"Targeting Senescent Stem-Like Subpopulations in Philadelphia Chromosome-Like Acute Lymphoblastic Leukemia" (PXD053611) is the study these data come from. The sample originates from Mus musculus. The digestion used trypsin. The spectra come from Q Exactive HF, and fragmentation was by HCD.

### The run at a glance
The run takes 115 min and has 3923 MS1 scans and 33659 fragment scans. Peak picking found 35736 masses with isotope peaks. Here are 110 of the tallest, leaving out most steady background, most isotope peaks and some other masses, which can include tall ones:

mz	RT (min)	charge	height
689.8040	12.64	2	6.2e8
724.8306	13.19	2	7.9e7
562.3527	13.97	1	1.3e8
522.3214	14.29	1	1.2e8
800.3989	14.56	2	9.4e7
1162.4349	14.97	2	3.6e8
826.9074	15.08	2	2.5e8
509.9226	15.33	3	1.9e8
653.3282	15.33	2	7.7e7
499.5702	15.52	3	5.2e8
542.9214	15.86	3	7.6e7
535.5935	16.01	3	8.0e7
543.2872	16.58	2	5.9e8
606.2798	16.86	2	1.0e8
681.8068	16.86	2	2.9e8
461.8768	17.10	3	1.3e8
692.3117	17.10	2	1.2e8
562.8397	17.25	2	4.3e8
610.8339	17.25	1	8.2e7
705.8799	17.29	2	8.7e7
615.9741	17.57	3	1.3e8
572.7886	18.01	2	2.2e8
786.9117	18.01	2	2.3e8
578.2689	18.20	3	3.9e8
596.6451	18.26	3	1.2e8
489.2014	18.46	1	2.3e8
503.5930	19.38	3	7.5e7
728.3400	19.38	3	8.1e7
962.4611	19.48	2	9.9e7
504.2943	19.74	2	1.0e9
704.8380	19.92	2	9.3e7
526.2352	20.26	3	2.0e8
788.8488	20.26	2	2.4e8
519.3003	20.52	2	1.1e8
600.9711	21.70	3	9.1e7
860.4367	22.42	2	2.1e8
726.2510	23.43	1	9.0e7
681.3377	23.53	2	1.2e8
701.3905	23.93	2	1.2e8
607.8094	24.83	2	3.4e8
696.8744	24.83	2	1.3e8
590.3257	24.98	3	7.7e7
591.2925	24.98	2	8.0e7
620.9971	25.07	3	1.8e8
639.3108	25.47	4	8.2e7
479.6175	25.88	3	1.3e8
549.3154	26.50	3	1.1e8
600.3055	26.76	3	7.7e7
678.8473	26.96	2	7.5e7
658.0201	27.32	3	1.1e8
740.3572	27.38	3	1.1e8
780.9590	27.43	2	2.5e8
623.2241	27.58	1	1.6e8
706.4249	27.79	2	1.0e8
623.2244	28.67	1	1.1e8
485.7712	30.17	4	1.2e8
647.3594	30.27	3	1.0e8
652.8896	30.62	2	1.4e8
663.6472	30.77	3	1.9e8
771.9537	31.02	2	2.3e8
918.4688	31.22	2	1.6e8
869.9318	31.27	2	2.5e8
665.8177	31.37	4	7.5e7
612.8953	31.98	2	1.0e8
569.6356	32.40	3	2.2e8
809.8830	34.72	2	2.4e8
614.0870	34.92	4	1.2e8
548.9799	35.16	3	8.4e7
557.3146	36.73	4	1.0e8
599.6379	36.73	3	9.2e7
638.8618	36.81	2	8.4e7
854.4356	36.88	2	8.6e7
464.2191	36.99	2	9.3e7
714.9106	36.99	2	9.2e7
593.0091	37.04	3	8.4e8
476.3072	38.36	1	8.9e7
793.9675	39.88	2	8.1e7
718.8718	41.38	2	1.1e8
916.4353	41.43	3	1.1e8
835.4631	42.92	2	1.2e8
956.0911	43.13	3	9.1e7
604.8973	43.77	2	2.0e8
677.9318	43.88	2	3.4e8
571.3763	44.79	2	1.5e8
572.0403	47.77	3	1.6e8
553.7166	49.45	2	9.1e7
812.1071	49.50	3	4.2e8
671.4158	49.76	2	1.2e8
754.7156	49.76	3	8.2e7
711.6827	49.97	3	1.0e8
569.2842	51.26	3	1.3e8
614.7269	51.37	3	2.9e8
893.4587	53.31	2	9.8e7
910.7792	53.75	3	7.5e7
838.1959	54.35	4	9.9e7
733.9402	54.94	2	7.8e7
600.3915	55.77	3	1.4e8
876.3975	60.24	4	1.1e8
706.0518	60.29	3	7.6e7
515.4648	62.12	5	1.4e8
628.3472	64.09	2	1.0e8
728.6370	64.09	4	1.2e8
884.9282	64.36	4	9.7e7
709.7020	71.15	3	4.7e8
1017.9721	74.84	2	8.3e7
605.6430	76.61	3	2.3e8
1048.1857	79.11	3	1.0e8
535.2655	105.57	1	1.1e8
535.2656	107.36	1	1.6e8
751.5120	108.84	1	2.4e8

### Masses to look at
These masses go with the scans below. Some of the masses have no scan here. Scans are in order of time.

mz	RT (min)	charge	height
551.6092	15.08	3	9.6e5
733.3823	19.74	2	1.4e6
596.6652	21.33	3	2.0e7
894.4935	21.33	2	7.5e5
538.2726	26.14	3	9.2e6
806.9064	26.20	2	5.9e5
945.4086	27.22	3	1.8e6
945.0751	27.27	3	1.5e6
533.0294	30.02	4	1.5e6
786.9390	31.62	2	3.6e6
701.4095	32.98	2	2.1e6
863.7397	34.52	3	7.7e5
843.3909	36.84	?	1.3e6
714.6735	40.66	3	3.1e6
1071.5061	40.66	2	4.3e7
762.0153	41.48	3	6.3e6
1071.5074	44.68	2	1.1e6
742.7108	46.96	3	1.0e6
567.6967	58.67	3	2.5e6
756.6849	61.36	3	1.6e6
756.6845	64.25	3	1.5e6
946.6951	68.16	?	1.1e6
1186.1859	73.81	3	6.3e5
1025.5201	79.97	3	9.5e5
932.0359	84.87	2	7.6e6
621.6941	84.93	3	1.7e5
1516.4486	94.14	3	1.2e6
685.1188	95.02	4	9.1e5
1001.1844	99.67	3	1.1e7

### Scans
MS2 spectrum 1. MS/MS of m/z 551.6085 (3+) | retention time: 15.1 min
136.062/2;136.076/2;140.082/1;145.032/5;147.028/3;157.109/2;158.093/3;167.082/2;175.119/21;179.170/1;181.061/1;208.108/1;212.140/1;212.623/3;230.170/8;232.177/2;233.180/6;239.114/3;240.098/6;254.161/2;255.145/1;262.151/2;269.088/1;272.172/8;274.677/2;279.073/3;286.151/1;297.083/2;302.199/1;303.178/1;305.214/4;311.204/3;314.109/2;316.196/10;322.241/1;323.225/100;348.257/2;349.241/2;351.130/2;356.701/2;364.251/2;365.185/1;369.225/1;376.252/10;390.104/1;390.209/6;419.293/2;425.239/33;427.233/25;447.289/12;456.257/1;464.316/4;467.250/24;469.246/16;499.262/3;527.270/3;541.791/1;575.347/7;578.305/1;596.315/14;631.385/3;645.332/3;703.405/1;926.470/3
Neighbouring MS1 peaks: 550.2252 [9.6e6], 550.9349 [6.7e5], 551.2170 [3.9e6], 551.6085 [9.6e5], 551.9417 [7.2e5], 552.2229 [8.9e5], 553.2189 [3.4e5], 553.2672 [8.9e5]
Peak assignments: 175.12 [y1]; 272.17 [y2]; 376.25 [b1]; 447.29 [b2]; 575.35 [b3]; 703.41 [b4]; 157.11 [y1-H2O]; 158.09 [y1-NH3]; 254.16 [y2-H2O]; 255.15 [y2-NH3]; 499.26 [y5-H3PO4]; 596.32 [y6-H3PO4]; 348.26 [a1]; 419.29 [a2]; 305.21 [tag ion]
Best match: [+304.2071]-AAQQQQPSAS[+79.9663]PR
Reliability: 75%
Could also be: [+304.2071]-AAQQQQPS[+79.9663]ASPR 25%
Positional isomers that this scan does not fully resolve.

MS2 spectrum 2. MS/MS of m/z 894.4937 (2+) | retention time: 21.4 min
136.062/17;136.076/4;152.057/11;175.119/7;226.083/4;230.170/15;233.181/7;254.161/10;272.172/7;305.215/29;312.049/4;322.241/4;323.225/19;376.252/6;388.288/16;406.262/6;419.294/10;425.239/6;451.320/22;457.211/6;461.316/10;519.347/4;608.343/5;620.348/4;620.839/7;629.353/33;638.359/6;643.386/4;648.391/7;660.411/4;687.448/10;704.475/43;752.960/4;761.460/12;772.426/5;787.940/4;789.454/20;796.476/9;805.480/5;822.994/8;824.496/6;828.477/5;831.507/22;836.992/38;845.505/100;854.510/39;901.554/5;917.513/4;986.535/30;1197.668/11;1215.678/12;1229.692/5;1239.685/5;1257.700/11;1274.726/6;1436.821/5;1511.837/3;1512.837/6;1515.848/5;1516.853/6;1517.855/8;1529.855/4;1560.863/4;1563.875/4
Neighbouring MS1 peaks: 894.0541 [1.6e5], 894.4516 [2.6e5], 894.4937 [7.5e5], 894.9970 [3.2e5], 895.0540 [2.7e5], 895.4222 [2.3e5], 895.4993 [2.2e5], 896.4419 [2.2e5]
Peak assignments: 451.32 [y1]; 704.48 [y3]; 461.32 [b1]; 660.41 [b3]; 789.45 [b4]; 917.51 [b5]; 687.45 [y3-NH3]; 901.55 [y5-H3PO4]; 1229.69 [y8-H3PO4]; 643.39 [b3-NH3]; 772.43 [b4-NH3]; 986.54 [b6-H3PO4]; 1239.69 [b8-H3PO4]; 620.35 [b8-H3PO4++]; 761.46 [a4]; 845.51 [precursor-H3PO4++]; 305.22 [tag ion]
Best match: [+304.2071]-RAQEQS[+79.9663]PRK[+304.2071]
Reliability: 99%

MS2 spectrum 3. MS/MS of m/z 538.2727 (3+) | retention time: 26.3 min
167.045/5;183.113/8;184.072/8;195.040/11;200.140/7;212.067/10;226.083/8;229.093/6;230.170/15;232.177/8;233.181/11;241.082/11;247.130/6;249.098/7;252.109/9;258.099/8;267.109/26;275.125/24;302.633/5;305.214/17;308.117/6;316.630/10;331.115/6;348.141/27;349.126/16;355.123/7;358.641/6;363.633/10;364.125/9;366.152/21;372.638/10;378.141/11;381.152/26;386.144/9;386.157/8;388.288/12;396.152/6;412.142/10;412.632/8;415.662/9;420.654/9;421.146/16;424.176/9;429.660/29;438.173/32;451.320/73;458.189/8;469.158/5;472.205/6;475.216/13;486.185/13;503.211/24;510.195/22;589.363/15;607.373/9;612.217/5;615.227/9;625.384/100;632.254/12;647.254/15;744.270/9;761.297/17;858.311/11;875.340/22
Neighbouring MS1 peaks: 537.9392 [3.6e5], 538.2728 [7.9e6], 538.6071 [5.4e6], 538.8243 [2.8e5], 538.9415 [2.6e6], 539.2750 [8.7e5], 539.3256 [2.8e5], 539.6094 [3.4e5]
Peak assignments: 451.32 [y1]; 625.38 [y3]; 229.09 [b2]; 366.15 [b3]; 503.21 [b4]; 252.11 [b4++]; 632.25 [b5]; 316.63 [b5++]; 761.30 [b6]; 381.15 [b6++]; 875.34 [b7]; 438.17 [b7++]; 607.37 [y3-H2O]; 212.07 [b2-NH3]; 348.14 [b3-H2O]; 349.13 [b3-NH3]; 486.19 [b4-NH3]; 615.23 [b5-NH3]; 308.12 [b5-NH3++]; 744.27 [b6-NH3]; 372.64 [b6-NH3++]; 858.31 [b7-NH3]; 429.66 [b7-NH3++]; 475.22 [a4]; 247.13 [int(HH-CO)]; 249.10 [int(HE-H2O)]; 267.11 [int(HE)]; 275.13 [int(HH)]; 378.14 [int(HEE-H2O)]; 396.15 [int(HEE)]; 510.20 [int(HEEN)]; 305.21 [tag ion]
Best match: NNHHEENISSK[+304.2071]
Reliability: 99%

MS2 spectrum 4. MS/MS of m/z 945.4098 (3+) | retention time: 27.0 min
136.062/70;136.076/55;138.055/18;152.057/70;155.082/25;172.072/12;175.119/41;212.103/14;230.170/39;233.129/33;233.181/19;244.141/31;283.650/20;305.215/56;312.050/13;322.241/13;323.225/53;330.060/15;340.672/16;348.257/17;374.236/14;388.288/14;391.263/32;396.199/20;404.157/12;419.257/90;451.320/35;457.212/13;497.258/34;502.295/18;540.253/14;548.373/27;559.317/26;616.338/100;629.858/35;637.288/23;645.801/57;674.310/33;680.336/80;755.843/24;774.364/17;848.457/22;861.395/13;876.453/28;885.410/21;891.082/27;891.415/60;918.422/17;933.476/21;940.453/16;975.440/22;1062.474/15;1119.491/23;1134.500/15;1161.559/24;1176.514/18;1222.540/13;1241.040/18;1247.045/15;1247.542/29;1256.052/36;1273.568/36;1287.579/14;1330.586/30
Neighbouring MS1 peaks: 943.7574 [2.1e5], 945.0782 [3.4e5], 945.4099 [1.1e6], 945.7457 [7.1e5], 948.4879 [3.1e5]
Peak assignments: 175.12 [y1]; 419.26 [b1]; 680.34 [b4]; 940.45 [b6]; 244.14 [y2-H3PO4]; 396.20 [y8-H3PO4++]; 540.25 [y12-H3PO4++]; 645.80 [y15-H3PO4++]; 674.31 [y16-H3PO4++]; 755.84 [y17-H3PO4++]; 502.30 [b2-CH4SO]; 559.32 [b3-CH4SO]; 616.34 [b4-CH4SO]; 876.45 [b6-CH4SO]; 933.48 [b7-CH4SO]; 1161.56 [b10-CH4SO]; 391.26 [a1]; 172.07 [int(GGG)]; 212.10 [int(GGP)]; 136.08 [imm(Y)]; 305.22 [tag ion]
Best match: [+304.2071]-NM[+15.9949]GGPYGGGNYGPGGSGGSGGYGGRS[+79.9663]R with an M+1 precursor
Reliability: 85%

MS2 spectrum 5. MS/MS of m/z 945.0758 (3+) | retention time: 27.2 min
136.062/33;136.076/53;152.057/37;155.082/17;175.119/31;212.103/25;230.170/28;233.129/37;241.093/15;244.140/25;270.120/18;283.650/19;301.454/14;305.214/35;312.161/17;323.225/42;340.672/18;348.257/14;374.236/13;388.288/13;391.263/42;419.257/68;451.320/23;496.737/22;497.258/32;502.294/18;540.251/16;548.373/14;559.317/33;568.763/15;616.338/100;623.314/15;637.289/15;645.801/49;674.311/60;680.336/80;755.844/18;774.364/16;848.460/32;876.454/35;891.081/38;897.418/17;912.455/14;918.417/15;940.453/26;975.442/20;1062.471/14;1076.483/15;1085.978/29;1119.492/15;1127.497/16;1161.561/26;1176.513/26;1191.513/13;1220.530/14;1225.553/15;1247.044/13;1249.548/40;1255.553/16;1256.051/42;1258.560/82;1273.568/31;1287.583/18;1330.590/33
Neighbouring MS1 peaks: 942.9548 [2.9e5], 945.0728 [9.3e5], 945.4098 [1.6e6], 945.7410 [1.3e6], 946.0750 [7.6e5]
Peak assignments: 175.12 [y1]; 419.26 [b1]; 623.31 [b3]; 680.34 [b4]; 940.45 [b6]; 1225.55 [b10]; 244.14 [y2-H3PO4]; 496.74 [y11-H3PO4++]; 540.25 [y12-H3PO4++]; 568.76 [y13-H3PO4++]; 645.80 [y15-H3PO4++]; 674.31 [y16-H3PO4++]; 755.84 [y17-H3PO4++]; 502.29 [b2-CH4SO]; 559.32 [b3-CH4SO]; 616.34 [b4-CH4SO]; 876.45 [b6-CH4SO]; 1161.56 [b10-CH4SO]; 391.26 [a1]; 912.46 [a6]; 212.10 [int(GGP)]; 136.08 [imm(Y)]; 305.21 [tag ion]
Best match: [+304.2071]-NM[+15.9949]GGPYGGGNYGPGGSGGSGGYGGRS[+79.9663]R
Reliability: 80%
Could also be: [+304.2071]-NM[+15.9949]GGPYGGGNYGPGGSGGS[+79.9663]GGYGGRSR 10%
Positional isomers that this scan does not fully resolve.

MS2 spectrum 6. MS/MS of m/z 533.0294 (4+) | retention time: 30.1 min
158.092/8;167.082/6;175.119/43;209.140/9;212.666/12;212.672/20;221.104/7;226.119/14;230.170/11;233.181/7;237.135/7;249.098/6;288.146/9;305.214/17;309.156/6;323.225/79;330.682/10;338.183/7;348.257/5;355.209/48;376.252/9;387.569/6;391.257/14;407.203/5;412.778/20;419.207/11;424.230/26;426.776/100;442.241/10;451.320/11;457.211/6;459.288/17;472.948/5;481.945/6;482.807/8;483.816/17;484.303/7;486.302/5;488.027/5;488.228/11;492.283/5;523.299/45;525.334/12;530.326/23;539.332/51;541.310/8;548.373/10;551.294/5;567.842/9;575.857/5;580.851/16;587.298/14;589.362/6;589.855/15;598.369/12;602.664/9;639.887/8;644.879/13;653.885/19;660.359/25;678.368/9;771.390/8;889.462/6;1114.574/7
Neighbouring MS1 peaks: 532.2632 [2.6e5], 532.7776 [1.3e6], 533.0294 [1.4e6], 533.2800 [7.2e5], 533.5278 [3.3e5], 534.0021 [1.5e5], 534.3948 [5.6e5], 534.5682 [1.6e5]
Peak assignments: none
Best match: unidentified

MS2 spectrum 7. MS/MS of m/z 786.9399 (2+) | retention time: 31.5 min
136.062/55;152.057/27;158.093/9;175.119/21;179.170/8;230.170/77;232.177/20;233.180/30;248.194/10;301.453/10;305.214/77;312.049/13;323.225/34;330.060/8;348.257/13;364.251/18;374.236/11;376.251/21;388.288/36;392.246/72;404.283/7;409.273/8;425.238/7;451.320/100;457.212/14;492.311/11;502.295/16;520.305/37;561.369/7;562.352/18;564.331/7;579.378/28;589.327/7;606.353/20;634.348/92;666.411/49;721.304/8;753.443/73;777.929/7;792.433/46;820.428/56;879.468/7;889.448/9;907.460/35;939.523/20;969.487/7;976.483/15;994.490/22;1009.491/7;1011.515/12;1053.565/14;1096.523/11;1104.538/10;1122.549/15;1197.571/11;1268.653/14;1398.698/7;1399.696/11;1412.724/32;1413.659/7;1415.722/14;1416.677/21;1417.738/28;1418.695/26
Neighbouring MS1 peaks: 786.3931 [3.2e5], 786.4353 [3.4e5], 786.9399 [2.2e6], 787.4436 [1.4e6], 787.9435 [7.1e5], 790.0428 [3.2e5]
Peak assignments: 451.32 [y1]; 579.38 [y2]; 666.41 [y3]; 753.44 [y4]; 939.52 [y5]; 1053.57 [y6]; 392.25 [b1]; 520.31 [b2]; 634.35 [b3]; 820.43 [b4]; 907.46 [b5]; 994.49 [b6]; 1122.55 [b7]; 561.37 [y2-H2O]; 562.35 [y2-NH3]; 502.30 [b2-H2O]; 889.45 [b5-H2O]; 976.48 [b6-H2O]; 1104.54 [b7-H2O]; 364.25 [a1]; 492.31 [a2]; 606.35 [a3]; 792.43 [a4]; 879.47 [a5]; 777.93 [precursor-H2O++]; 305.21 [tag ion]
Best match: [+304.2071]-SQNWSSQK[+304.2071]
Reliability: 99%

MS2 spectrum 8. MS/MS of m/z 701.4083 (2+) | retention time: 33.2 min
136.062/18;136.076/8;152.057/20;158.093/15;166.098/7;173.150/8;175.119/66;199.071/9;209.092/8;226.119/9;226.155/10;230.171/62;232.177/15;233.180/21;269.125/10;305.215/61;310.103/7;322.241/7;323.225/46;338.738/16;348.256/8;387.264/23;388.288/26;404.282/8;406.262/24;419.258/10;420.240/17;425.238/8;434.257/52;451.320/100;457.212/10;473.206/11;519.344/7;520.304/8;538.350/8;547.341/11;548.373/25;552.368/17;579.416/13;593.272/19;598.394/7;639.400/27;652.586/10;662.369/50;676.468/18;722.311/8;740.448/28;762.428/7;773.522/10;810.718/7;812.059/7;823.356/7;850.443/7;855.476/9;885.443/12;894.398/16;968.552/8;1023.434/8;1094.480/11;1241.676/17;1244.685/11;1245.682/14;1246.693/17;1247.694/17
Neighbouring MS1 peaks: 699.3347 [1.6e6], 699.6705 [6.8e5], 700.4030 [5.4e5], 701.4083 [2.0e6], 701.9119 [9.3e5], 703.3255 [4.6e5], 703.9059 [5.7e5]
Peak assignments: 451.32 [y1]; 552.37 [y2]; 639.40 [y3]; 740.45 [y4]; 855.48 [y5]; 968.55 [y6]; 434.26 [b1]; 547.34 [b2]; 662.37 [b3]; 850.44 [b5]; 406.26 [a1]; 519.34 [a2]; 305.22 [tag ion]
Best match: [+304.2071]-EIDTSTK[+304.2071]
Reliability: 99%

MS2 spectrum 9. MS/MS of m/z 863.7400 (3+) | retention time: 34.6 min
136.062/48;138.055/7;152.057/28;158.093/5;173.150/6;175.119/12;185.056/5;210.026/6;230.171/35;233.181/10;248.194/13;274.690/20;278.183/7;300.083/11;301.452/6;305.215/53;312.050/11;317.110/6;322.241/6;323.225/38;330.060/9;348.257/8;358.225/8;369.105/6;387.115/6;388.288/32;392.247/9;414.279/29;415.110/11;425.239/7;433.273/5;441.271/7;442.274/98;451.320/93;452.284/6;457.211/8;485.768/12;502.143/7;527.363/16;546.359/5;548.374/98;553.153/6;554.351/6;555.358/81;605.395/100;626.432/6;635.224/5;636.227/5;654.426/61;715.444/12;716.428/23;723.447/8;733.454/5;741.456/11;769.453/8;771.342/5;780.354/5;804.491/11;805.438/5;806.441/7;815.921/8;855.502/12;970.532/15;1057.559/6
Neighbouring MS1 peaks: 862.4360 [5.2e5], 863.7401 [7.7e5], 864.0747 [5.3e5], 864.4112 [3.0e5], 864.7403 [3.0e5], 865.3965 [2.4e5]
Peak assignments: 451.32 [y1]; 548.37 [y2]; 274.69 [y2++]; 605.40 [y3]; 733.45 [y4]; 804.49 [y5]; 442.27 [b1]; 555.36 [b2]; 278.18 [b2++]; 654.43 [b3]; 741.46 [b4]; 855.50 [b5]; 970.53 [b6]; 485.77 [b6++]; 1057.56 [b7]; 715.44 [y4-H2O]; 716.43 [y4-NH3]; 723.45 [b4-H2O]; 414.28 [a1]; 527.36 [a2]; 626.43 [a3]; 317.11 [int(SND)]; 305.22 [tag ion]
Best match: [+304.2071]-HIVSNDSS[+79.9663]DSDDEAQGPK[+304.2071]
Reliability: 50%
Could also be: [+304.2071]-HIVSNDSSDS[+79.9663]DDEAQGPK[+304.2071] 45%; [+304.2071]-HIVSNDS[+79.9663]SDSDDEAQGPK[+304.2071] 5%
Positional isomers that this scan does not fully resolve.

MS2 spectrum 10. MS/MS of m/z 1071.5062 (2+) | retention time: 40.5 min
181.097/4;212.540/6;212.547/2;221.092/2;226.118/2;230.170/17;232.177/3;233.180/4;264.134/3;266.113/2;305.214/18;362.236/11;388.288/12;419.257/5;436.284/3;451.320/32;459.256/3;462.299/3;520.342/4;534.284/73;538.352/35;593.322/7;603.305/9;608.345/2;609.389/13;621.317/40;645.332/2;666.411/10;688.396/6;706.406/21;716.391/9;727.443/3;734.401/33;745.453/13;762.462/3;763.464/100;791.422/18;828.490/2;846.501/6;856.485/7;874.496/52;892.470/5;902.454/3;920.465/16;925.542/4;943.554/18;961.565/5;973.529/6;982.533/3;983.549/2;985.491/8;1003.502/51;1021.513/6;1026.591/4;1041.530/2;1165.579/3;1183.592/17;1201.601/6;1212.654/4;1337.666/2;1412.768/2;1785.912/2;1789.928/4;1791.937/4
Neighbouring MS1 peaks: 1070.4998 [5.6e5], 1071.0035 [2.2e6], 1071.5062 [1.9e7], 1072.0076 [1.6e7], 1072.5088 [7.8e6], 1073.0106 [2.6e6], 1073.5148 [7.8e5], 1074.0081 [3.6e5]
Peak assignments: 451.32 [y1]; 538.35 [y2]; 609.39 [y3]; 666.41 [y4]; 763.46 [y5]; 1041.53 [y7]; 362.24 [b1]; 419.26 [b2]; 534.28 [b3]; 621.32 [b4]; 734.40 [b5]; 791.42 [b6]; 920.47 [b7]; 520.34 [y2-H2O]; 745.45 [y5-H2O]; 846.50 [y6-H3PO4]; 943.55 [y7-H3PO4]; 603.31 [b4-H2O]; 716.39 [b5-H2O]; 902.45 [b7-H2O]; 1003.50 [b8-H3PO4]; 593.32 [a4]; 706.41 [a5]; 892.47 [a7]; 226.12 [int(PGA)]; 305.21 [tag ion]
Best match: [+304.2071]-GGDSIGET[+79.9663]PT[+79.9663]PGASK[+304.2071]
Reliability: 99%

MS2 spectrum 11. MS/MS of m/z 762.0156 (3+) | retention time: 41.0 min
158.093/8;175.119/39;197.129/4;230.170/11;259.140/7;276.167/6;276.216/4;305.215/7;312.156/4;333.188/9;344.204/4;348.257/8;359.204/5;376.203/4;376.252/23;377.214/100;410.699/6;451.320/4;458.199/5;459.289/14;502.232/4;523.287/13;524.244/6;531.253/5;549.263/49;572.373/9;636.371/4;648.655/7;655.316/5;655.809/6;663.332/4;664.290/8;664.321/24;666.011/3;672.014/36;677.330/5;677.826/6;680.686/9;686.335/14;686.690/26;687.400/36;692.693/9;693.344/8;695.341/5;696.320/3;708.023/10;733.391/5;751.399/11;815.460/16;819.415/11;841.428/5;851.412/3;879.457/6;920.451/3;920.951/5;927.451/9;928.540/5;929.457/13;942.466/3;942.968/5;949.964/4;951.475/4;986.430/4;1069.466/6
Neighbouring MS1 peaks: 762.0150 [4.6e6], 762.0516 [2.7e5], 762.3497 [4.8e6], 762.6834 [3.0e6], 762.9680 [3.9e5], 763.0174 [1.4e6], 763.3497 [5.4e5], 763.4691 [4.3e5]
Peak assignments: 175.12 [y1]; 276.17 [y2]; 377.21 [y3]; 549.26 [y5]; 664.29 [y6]; 410.70 [y7++]; 376.25 [b1]; 523.29 [b2]; 636.37 [b3]; 751.40 [b4]; 879.46 [b5]; 158.09 [y1-NH3]; 259.14 [y2-NH3]; 359.20 [y3-H2O]; 531.25 [y5-H2O]; 524.24 [y10-H3PO4++]; 459.29 [b2-CH4SO]; 572.37 [b3-CH4SO]; 687.40 [b4-CH4SO]; 733.39 [b4-H2O]; 815.46 [b5-CH4SO]; 928.54 [b6-CH4SO]; 348.26 [a1]; 305.22 [tag ion]
Best match: [+304.2071]-AM[+15.9949]LDQLM[+15.9949]GTS[+79.9663]RDGDTTR
Reliability: 65%
Could also be: [+304.2071]-AM[+15.9949]LDQLM[+15.9949]GT[+79.9663]SRDGDTTR 35%
Positional isomers that this scan does not fully resolve.

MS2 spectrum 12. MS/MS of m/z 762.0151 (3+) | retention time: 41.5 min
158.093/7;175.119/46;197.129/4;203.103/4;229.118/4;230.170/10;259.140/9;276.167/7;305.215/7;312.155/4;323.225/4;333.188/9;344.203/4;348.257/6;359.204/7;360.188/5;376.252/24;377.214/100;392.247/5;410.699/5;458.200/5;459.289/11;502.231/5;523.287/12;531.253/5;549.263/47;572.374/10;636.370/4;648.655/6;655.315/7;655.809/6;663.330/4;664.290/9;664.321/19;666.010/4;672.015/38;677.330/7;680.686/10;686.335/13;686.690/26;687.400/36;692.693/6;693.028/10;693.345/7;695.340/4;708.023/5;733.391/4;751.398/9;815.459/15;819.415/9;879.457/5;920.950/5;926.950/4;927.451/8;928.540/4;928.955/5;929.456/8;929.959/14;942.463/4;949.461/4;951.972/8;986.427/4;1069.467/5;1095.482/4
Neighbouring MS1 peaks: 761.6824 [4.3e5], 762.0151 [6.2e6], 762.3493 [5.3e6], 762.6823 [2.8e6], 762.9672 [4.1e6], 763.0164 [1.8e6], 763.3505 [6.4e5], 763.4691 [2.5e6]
Peak assignments: 175.12 [y1]; 276.17 [y2]; 377.21 [y3]; 549.26 [y5]; 664.29 [y6]; 410.70 [y7++]; 376.25 [b1]; 523.29 [b2]; 636.37 [b3]; 751.40 [b4]; 879.46 [b5]; 158.09 [y1-NH3]; 259.14 [y2-NH3]; 359.20 [y3-H2O]; 360.19 [y3-NH3]; 531.25 [y5-H2O]; 459.29 [b2-CH4SO]; 572.37 [b3-CH4SO]; 687.40 [b4-CH4SO]; 733.39 [b4-H2O]; 815.46 [b5-CH4SO]; 928.54 [b6-CH4SO]; 348.26 [a1]; 203.10 [int(TT)]; 229.12 [int(LD)]; 305.22 [tag ion]
Best match: [+304.2071]-AM[+15.9949]LDQLM[+15.9949]GTS[+79.9663]RDGDTTR
Reliability: 70%
Could also be: [+304.2071]-AM[+15.9949]LDQLM[+15.9949]GT[+79.9663]SRDGDTTR 25%
Positional isomers that this scan does not fully resolve.

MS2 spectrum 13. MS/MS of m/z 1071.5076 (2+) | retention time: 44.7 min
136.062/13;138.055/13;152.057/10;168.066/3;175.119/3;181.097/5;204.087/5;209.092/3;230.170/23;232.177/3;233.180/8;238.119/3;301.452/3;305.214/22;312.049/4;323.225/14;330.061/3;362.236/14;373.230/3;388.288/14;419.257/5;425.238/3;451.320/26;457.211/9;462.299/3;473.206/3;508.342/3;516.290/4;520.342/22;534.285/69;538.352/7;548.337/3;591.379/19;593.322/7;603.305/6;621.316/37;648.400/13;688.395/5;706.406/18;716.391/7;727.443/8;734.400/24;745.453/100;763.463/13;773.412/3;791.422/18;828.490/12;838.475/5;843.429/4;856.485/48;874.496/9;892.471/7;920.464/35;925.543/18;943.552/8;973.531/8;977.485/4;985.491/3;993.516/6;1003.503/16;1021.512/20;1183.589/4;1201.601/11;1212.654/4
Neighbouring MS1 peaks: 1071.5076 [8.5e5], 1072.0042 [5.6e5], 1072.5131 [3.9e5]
The same precursor as scan 10, but 4 min later. A modification may sit on another residue here, which would move the fragments between the two sites. Recurring here: scan 10's b1, b2, b3, b4, b5, b6, b7 and y1.
Peak assignments: 451.32 [y1]; 843.43 [y5]; 362.24 [b1]; 419.26 [b2]; 534.29 [b3]; 621.32 [b4]; 734.40 [b5]; 791.42 [b6]; 920.46 [b7]; 520.34 [y2-H3PO4]; 591.38 [y3-H3PO4]; 648.40 [y4-H3PO4]; 745.45 [y5-H3PO4]; 943.55 [y7-H3PO4]; 603.31 [b4-H2O]; 716.39 [b5-H2O]; 773.41 [b6-H2O]; 1003.50 [b8-H3PO4]; 1201.60 [b10-H3PO4]; 593.32 [a4]; 706.41 [a5]; 892.47 [a7]; 305.21 [tag ion]
Best match: [+304.2071]-GGDSIGET[+79.9663]PTPGAS[+79.9663]K[+304.2071]
Reliability: 70%
Could also be: [+304.2071]-GGDSIGETPT[+79.9663]PGAS[+79.9663]K[+304.2071] 30%
Positional isomers that this scan does not fully resolve.

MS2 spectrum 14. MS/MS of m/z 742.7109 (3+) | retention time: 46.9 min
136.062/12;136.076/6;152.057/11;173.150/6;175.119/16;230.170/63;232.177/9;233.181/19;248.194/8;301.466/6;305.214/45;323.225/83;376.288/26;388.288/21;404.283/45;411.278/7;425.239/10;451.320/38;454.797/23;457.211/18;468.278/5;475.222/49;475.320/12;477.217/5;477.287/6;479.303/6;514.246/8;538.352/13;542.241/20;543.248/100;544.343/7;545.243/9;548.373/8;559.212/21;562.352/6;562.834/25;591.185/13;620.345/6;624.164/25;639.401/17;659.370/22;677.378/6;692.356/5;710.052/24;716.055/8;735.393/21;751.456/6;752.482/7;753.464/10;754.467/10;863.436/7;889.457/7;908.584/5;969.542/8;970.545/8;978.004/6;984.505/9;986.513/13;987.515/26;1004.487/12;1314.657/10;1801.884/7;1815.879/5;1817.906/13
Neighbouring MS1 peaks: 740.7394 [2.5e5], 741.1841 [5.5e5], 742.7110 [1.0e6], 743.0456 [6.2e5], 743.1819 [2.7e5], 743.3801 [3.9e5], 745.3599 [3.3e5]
Peak assignments: 451.32 [y1]; 538.35 [y2]; 639.40 [y3]; 752.48 [y4]; 908.58 [y5]; 454.80 [y5++]; 562.83 [y7++]; 620.35 [y8++]; 404.28 [b1]; 475.32 [b2]; 562.35 [b3]; 677.38 [b4]; 544.34 [b3-H2O]; 659.37 [b4-H2O]; 889.46 [b6-H3PO4]; 1004.49 [b7-H3PO4]; 376.29 [a1]; 710.05 [precursor-H3PO4+++]; 305.21 [tag ion]
Best match: [+304.2071]-VASDT[+79.9663]EDTDRITSK[+304.2071]
Reliability: 65%
Could also be: [+304.2071]-VAS[+79.9663]DTEDTDRITSK[+304.2071] 30%
Positional isomers that this scan does not fully resolve.

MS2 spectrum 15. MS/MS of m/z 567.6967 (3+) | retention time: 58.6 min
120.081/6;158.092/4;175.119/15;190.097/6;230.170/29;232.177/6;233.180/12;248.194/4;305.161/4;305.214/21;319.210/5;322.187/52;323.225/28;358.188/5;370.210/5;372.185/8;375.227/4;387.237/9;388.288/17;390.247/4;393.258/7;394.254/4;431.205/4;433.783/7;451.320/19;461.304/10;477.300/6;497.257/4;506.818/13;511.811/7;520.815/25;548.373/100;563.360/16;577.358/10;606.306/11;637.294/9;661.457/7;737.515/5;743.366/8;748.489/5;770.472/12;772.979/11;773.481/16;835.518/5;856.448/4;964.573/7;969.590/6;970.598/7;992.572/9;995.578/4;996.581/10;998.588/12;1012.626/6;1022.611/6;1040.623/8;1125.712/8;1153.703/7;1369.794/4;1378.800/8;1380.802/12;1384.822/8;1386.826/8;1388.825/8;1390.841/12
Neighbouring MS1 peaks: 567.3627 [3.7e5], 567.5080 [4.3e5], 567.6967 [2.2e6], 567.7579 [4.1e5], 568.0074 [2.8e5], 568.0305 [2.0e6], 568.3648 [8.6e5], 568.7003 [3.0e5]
Peak assignments: 451.32 [y1]; 548.37 [y2]; 835.52 [y5]; 964.57 [y6]; 737.52 [b1]; 433.78 [b2++]; 1153.70 [b5]; 577.36 [b5++]; 1125.71 [a5]; 305.21 [tag ion]
Best match: [+304.2071]-K[+304.2071]ETSVPK[+304.2071]
Reliability: 25%
Could also be: [+304.2071]-RIAFFTLPK[+304.2071] 10%
Different peptides fit this precursor.

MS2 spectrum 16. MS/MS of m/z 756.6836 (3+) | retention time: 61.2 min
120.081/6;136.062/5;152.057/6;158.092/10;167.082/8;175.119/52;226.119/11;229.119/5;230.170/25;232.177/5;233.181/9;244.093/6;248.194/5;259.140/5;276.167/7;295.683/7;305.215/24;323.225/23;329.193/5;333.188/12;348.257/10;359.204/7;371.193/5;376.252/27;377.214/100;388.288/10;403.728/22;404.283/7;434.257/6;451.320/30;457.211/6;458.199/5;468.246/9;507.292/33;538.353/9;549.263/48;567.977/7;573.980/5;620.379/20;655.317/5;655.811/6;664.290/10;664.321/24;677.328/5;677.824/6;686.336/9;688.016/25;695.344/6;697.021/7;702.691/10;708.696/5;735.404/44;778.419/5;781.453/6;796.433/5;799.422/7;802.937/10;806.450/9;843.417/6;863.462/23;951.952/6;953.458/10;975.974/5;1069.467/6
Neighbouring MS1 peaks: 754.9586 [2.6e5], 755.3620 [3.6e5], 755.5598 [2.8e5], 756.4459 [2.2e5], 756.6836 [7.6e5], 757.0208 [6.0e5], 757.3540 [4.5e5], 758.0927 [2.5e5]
Peak assignments: 175.12 [y1]; 276.17 [y2]; 377.21 [y3]; 549.26 [y5]; 664.29 [y6]; 376.25 [b1]; 507.29 [b2]; 620.38 [b3]; 735.40 [b4]; 863.46 [b5]; 158.09 [y1-NH3]; 259.14 [y2-NH3]; 359.20 [y3-H2O]; 348.26 [a1]; 229.12 [int(LD)]; 244.09 [int(DQ)]; 305.22 [tag ion]
Best match: [+304.2071]-AMLDQLM[+15.9949]GTS[+79.9663]RDGDTTR
Reliability: 65%
Could also be: [+304.2071]-AMLDQLM[+15.9949]GT[+79.9663]SRDGDTTR 35%
Positional isomers that this scan does not fully resolve.

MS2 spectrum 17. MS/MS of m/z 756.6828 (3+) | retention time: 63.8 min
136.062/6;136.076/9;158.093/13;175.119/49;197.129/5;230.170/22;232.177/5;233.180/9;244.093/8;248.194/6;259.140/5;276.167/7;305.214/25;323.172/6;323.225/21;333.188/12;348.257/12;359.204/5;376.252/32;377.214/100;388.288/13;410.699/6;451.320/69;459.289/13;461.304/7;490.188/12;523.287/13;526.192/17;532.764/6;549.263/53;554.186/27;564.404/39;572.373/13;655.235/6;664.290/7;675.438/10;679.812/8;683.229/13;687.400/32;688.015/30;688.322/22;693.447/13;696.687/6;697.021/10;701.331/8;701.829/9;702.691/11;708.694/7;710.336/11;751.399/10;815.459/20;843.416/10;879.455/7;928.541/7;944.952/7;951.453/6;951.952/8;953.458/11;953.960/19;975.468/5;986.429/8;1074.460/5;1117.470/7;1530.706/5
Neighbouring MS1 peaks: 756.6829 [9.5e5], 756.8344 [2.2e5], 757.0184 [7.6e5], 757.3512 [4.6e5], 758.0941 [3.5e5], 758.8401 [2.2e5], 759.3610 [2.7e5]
Peak assignments: 175.12 [y1]; 276.17 [y2]; 377.21 [y3]; 549.26 [y5]; 664.29 [y6]; 410.70 [y7++]; 376.25 [b1]; 523.29 [b2]; 751.40 [b4]; 879.46 [b5]; 158.09 [y1-NH3]; 259.14 [y2-NH3]; 359.20 [y3-H2O]; 710.34 [y13-H3PO4++]; 459.29 [b2-CH4SO]; 572.37 [b3-CH4SO]; 687.40 [b4-CH4SO]; 815.46 [b5-CH4SO]; 928.54 [b6-CH4SO]; 348.26 [a1]; 305.21 [tag ion]
Best match: [+304.2071]-AM[+15.9949]LDQLMGTS[+79.9663]RDGDTTR
Reliability: 70%
Could also be: [+304.2071]-AM[+15.9949]LDQLMGT[+79.9663]SRDGDTTR 30%
Positional isomers that this scan does not fully resolve.

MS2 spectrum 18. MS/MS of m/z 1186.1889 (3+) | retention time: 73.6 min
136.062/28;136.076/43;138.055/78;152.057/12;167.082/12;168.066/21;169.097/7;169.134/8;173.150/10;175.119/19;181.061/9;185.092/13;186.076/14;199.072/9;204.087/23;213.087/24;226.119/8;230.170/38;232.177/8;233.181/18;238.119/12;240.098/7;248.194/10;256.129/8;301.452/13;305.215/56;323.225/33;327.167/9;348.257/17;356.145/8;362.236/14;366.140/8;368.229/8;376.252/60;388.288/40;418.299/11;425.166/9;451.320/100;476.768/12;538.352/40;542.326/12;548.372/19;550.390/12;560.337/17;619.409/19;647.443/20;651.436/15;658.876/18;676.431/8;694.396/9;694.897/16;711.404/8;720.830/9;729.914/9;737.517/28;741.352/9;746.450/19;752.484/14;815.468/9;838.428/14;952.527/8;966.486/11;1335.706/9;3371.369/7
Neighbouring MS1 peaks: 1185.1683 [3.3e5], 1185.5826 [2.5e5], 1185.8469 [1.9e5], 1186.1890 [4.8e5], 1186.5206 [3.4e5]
Peak assignments: none
Best match: unassigned

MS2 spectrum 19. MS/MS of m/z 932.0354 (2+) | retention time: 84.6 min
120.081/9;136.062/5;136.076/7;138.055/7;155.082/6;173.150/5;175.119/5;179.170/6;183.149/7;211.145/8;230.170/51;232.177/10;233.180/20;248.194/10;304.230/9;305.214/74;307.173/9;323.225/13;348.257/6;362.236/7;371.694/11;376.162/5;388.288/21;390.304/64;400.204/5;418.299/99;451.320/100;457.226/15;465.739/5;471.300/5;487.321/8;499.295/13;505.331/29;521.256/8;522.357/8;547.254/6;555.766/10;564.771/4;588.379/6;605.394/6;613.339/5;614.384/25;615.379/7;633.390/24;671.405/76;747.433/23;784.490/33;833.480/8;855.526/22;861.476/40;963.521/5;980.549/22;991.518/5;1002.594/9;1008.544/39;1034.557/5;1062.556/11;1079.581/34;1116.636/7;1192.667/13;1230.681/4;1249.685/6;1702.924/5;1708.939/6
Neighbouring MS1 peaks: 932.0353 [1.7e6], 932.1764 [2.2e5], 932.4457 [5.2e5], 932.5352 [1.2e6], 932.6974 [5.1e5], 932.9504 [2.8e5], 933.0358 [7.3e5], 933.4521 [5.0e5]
Peak assignments: 451.32 [y1]; 614.38 [y2]; 671.41 [y3]; 784.49 [y4]; 855.53 [y5]; 1002.59 [y6]; 1116.64 [y7]; 1230.68 [y8]; 418.30 [b1]; 505.33 [b2]; 633.39 [b3]; 747.43 [b4]; 861.48 [b5]; 1008.54 [b6]; 1079.58 [b7]; 1192.67 [b8]; 1249.69 [b9]; 487.32 [b2-H2O]; 615.38 [b3-H2O]; 991.52 [b6-NH3]; 1062.56 [b7-NH3]; 390.30 [a1]; 605.39 [a3]; 833.48 [a5]; 980.55 [a6]; 376.16 [int(NNF)]; 120.08 [imm(F)]; 136.08 [imm(Y)]; 305.21 [tag ion]
Best match: [+304.2071]-LSQNNFALGYK[+304.2071]
Reliability: 99%

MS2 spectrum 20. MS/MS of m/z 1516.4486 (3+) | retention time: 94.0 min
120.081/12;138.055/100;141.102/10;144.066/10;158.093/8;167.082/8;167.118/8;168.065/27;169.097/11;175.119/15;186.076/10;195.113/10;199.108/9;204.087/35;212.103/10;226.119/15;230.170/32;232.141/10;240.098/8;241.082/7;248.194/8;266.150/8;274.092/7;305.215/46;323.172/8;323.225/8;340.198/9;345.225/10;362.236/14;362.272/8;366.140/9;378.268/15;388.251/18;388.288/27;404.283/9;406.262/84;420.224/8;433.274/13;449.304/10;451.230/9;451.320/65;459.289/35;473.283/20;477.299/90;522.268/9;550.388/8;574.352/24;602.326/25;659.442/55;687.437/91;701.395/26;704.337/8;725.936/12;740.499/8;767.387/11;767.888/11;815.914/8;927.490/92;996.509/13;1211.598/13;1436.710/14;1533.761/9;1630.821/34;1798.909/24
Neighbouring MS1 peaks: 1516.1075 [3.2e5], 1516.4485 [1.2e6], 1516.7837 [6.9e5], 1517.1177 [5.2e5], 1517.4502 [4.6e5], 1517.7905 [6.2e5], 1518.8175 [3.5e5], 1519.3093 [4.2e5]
Peak assignments: 175.12 [y1]; 232.14 [y2]; 345.23 [y3]; 473.28 [y4]; 602.33 [y5]; 701.40 [y6]; 927.49 [y8]; 406.26 [b1]; 477.30 [b2]; 574.35 [b3]; 687.44 [b4]; 158.09 [y1-NH3]; 996.51 [y9-H3PO4]; 1211.60 [y11-H3PO4]; 1436.71 [y13-H3PO4]; 1533.76 [y14-H3PO4]; 767.39 [y14-H3PO4++]; 1630.82 [y15-H3PO4]; 815.91 [y15-H3PO4++]; 1798.91 [y17-H3PO4]; 459.29 [b2-H2O]; 378.27 [a1]; 449.30 [a2]; 659.44 [a4]; 141.10 [int(AP-CO)]; 167.12 [int(PP-CO)]; 169.10 [int(AP)]; 195.11 [int(PP)]; 226.12 [int(PQ)]; 266.15 [int(PPA)]; 323.17 [int(PPQ)]; 420.22 [int(PPPQ)]; 451.23 [int(PPAGQ)]; 522.27 [int(PPAGQA)]; 120.08 [imm(F)]; 305.22 [tag ion]; 767.89 [y14-H3PO4++ isotope]
Best match: [+304.2071]-TAPLPPAGQATTFQM[+15.9949]TLNGK[+304.2071]PAPPPQSQS[+79.9663]PEVEQLGR with an M+1 precursor
Reliability: 90%

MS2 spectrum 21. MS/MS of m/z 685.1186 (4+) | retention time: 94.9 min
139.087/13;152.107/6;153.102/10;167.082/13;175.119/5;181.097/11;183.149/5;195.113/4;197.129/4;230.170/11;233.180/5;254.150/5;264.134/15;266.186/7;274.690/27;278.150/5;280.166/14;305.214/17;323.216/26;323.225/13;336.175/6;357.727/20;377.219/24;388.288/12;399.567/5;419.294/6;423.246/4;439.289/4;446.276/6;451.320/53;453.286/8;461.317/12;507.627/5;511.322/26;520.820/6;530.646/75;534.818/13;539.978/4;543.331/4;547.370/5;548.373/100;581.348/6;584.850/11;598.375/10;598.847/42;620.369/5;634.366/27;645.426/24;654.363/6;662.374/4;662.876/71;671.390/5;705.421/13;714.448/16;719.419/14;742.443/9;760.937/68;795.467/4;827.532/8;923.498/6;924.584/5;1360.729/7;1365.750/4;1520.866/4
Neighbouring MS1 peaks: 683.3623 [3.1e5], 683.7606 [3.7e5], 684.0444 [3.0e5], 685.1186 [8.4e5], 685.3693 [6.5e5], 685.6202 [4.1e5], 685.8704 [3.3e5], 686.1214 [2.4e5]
Peak assignments: 451.32 [y1]; 548.37 [y2]; 274.69 [y2++]; 645.43 [y3]; 323.22 [y3++]; 461.32 [b1]; 598.38 [b2]; 453.29 [b5++]; 534.82 [b6++]; 598.85 [b7++]; 399.57 [b7+++]; 634.37 [b8++]; 423.25 [b8+++]; 662.88 [b9++]; 719.42 [b10++]; 714.45 [y4-H3PO4]; 357.73 [y4-H3PO4++]; 827.53 [y5-H3PO4]; 924.58 [y6-H3PO4]; 511.32 [y7-H3PO4++]; 581.35 [b2-NH3]; 654.36 [b9-NH3++]; 1520.87 [b11-H3PO4]; 760.94 [b11-H3PO4++]; 195.11 [int(PP)]; 305.21 [tag ion]
Best match: [+304.2071]-RHPPLYQAGLT[+79.9663]PPLS[+79.9663]PPK[+304.2071]
Reliability: 99%

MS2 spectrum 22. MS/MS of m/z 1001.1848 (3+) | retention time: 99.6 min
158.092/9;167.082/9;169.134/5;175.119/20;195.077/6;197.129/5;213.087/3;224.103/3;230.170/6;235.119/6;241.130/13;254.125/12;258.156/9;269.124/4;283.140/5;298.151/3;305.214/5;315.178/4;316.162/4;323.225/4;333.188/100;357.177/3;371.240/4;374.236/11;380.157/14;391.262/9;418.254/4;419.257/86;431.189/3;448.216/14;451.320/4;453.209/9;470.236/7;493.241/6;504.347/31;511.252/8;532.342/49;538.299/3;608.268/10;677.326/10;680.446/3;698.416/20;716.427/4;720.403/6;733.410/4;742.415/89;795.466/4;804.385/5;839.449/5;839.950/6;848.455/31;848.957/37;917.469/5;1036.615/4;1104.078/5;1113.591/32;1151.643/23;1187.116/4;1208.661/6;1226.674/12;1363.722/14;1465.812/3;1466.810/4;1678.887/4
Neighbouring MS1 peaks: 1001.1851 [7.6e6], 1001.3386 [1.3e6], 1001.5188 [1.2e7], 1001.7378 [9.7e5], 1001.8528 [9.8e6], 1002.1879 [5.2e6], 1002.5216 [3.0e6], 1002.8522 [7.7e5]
Peak assignments: 175.12 [y1]; 333.19 [y3]; 448.22 [y4]; 804.39 [y7]; 917.47 [y8]; 1113.59 [y10]; 1226.67 [y11]; 742.42 [y13++]; 848.46 [y15++]; 419.26 [b1]; 532.34 [b2]; 158.09 [y1-NH3]; 258.16 [y2-H2O]; 315.18 [y3-H2O]; 316.16 [y3-NH3]; 431.19 [y4-NH3]; 1465.81 [y13-H2O]; 1466.81 [y13-NH3]; 733.41 [y13-H2O++]; 1678.89 [y15-NH3]; 839.95 [y15-NH3++]; 698.42 [b4-H3PO4]; 795.47 [b5-H3PO4]; 1208.66 [b9-H3PO4]; 839.45 [b13-H3PO4++]; 391.26 [a1]; 504.35 [a2]; 169.13 [int(PV-CO)]; 197.13 [int(PV)]; 213.09 [int(DP)]; 283.14 [int(PGQ)]; 357.18 [int(QLD)]; 371.24 [int(TRI)]; 470.24 [int(PDTR)]; 511.25 [int(PGQLD)]; 305.21 [tag ion]; 848.96 [y15++ isotope]
Best match: [+304.2071]-NIPS[+79.9663]PGQLDPDTRIPVINLEDGTR
Reliability: 99%

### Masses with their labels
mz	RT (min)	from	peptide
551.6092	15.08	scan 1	[+304.2071]-AAQQQQPSAS[+79.9663]PR (site uncertain)
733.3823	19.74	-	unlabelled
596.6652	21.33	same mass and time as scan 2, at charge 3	[+304.2071]-RAQEQS[+79.9663]PRK[+304.2071]
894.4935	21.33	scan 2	[+304.2071]-RAQEQS[+79.9663]PRK[+304.2071]
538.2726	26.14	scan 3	NNHHEENISSK[+304.2071]
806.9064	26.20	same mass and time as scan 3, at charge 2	NNHHEENISSK[+304.2071]
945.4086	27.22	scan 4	[+304.2071]-NM[+15.9949]GGPYGGGNYGPGGSGGSGGYGGRS[+79.9663]R with an M+1 precursor
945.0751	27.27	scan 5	[+304.2071]-NM[+15.9949]GGPYGGGNYGPGGSGGSGGYGGRS[+79.9663]R (site uncertain)
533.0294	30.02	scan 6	unlabelled
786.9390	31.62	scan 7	[+304.2071]-SQNWSSQK[+304.2071]
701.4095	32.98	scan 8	[+304.2071]-EIDTSTK[+304.2071]
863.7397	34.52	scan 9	[+304.2071]-HIVSNDSS[+79.9663]DSDDEAQGPK[+304.2071] (site uncertain)
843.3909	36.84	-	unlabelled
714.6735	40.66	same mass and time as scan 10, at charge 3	[+304.2071]-GGDSIGET[+79.9663]PT[+79.9663]PGASK[+304.2071]
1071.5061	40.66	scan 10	[+304.2071]-GGDSIGET[+79.9663]PT[+79.9663]PGASK[+304.2071]
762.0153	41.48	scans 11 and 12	[+304.2071]-AM[+15.9949]LDQLM[+15.9949]GTS[+79.9663]RDGDTTR (site uncertain)
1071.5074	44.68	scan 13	[+304.2071]-GGDSIGET[+79.9663]PTPGAS[+79.9663]K[+304.2071] (site uncertain)
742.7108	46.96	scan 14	[+304.2071]-VASDT[+79.9663]EDTDRITSK[+304.2071] (site uncertain)
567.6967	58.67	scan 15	[+304.2071]-K[+304.2071]ETSVPK[+304.2071] (only a guess)
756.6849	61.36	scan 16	[+304.2071]-AMLDQLM[+15.9949]GTS[+79.9663]RDGDTTR (site uncertain)
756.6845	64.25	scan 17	[+304.2071]-AM[+15.9949]LDQLMGTS[+79.9663]RDGDTTR (site uncertain)
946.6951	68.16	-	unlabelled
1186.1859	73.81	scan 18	unlabelled
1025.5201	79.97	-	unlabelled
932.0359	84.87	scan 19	[+304.2071]-LSQNNFALGYK[+304.2071]
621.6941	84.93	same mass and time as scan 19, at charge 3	[+304.2071]-LSQNNFALGYK[+304.2071]
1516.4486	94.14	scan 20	[+304.2071]-TAPLPPAGQATTFQM[+15.9949]TLNGK[+304.2071]PAPPPQSQS[+79.9663]PEVEQLGR with an M+1 precursor
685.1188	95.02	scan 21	[+304.2071]-RHPPLYQAGLT[+79.9663]PPLS[+79.9663]PPK[+304.2071]
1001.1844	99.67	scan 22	[+304.2071]-NIPS[+79.9663]PGQLDPDTRIPVINLEDGTR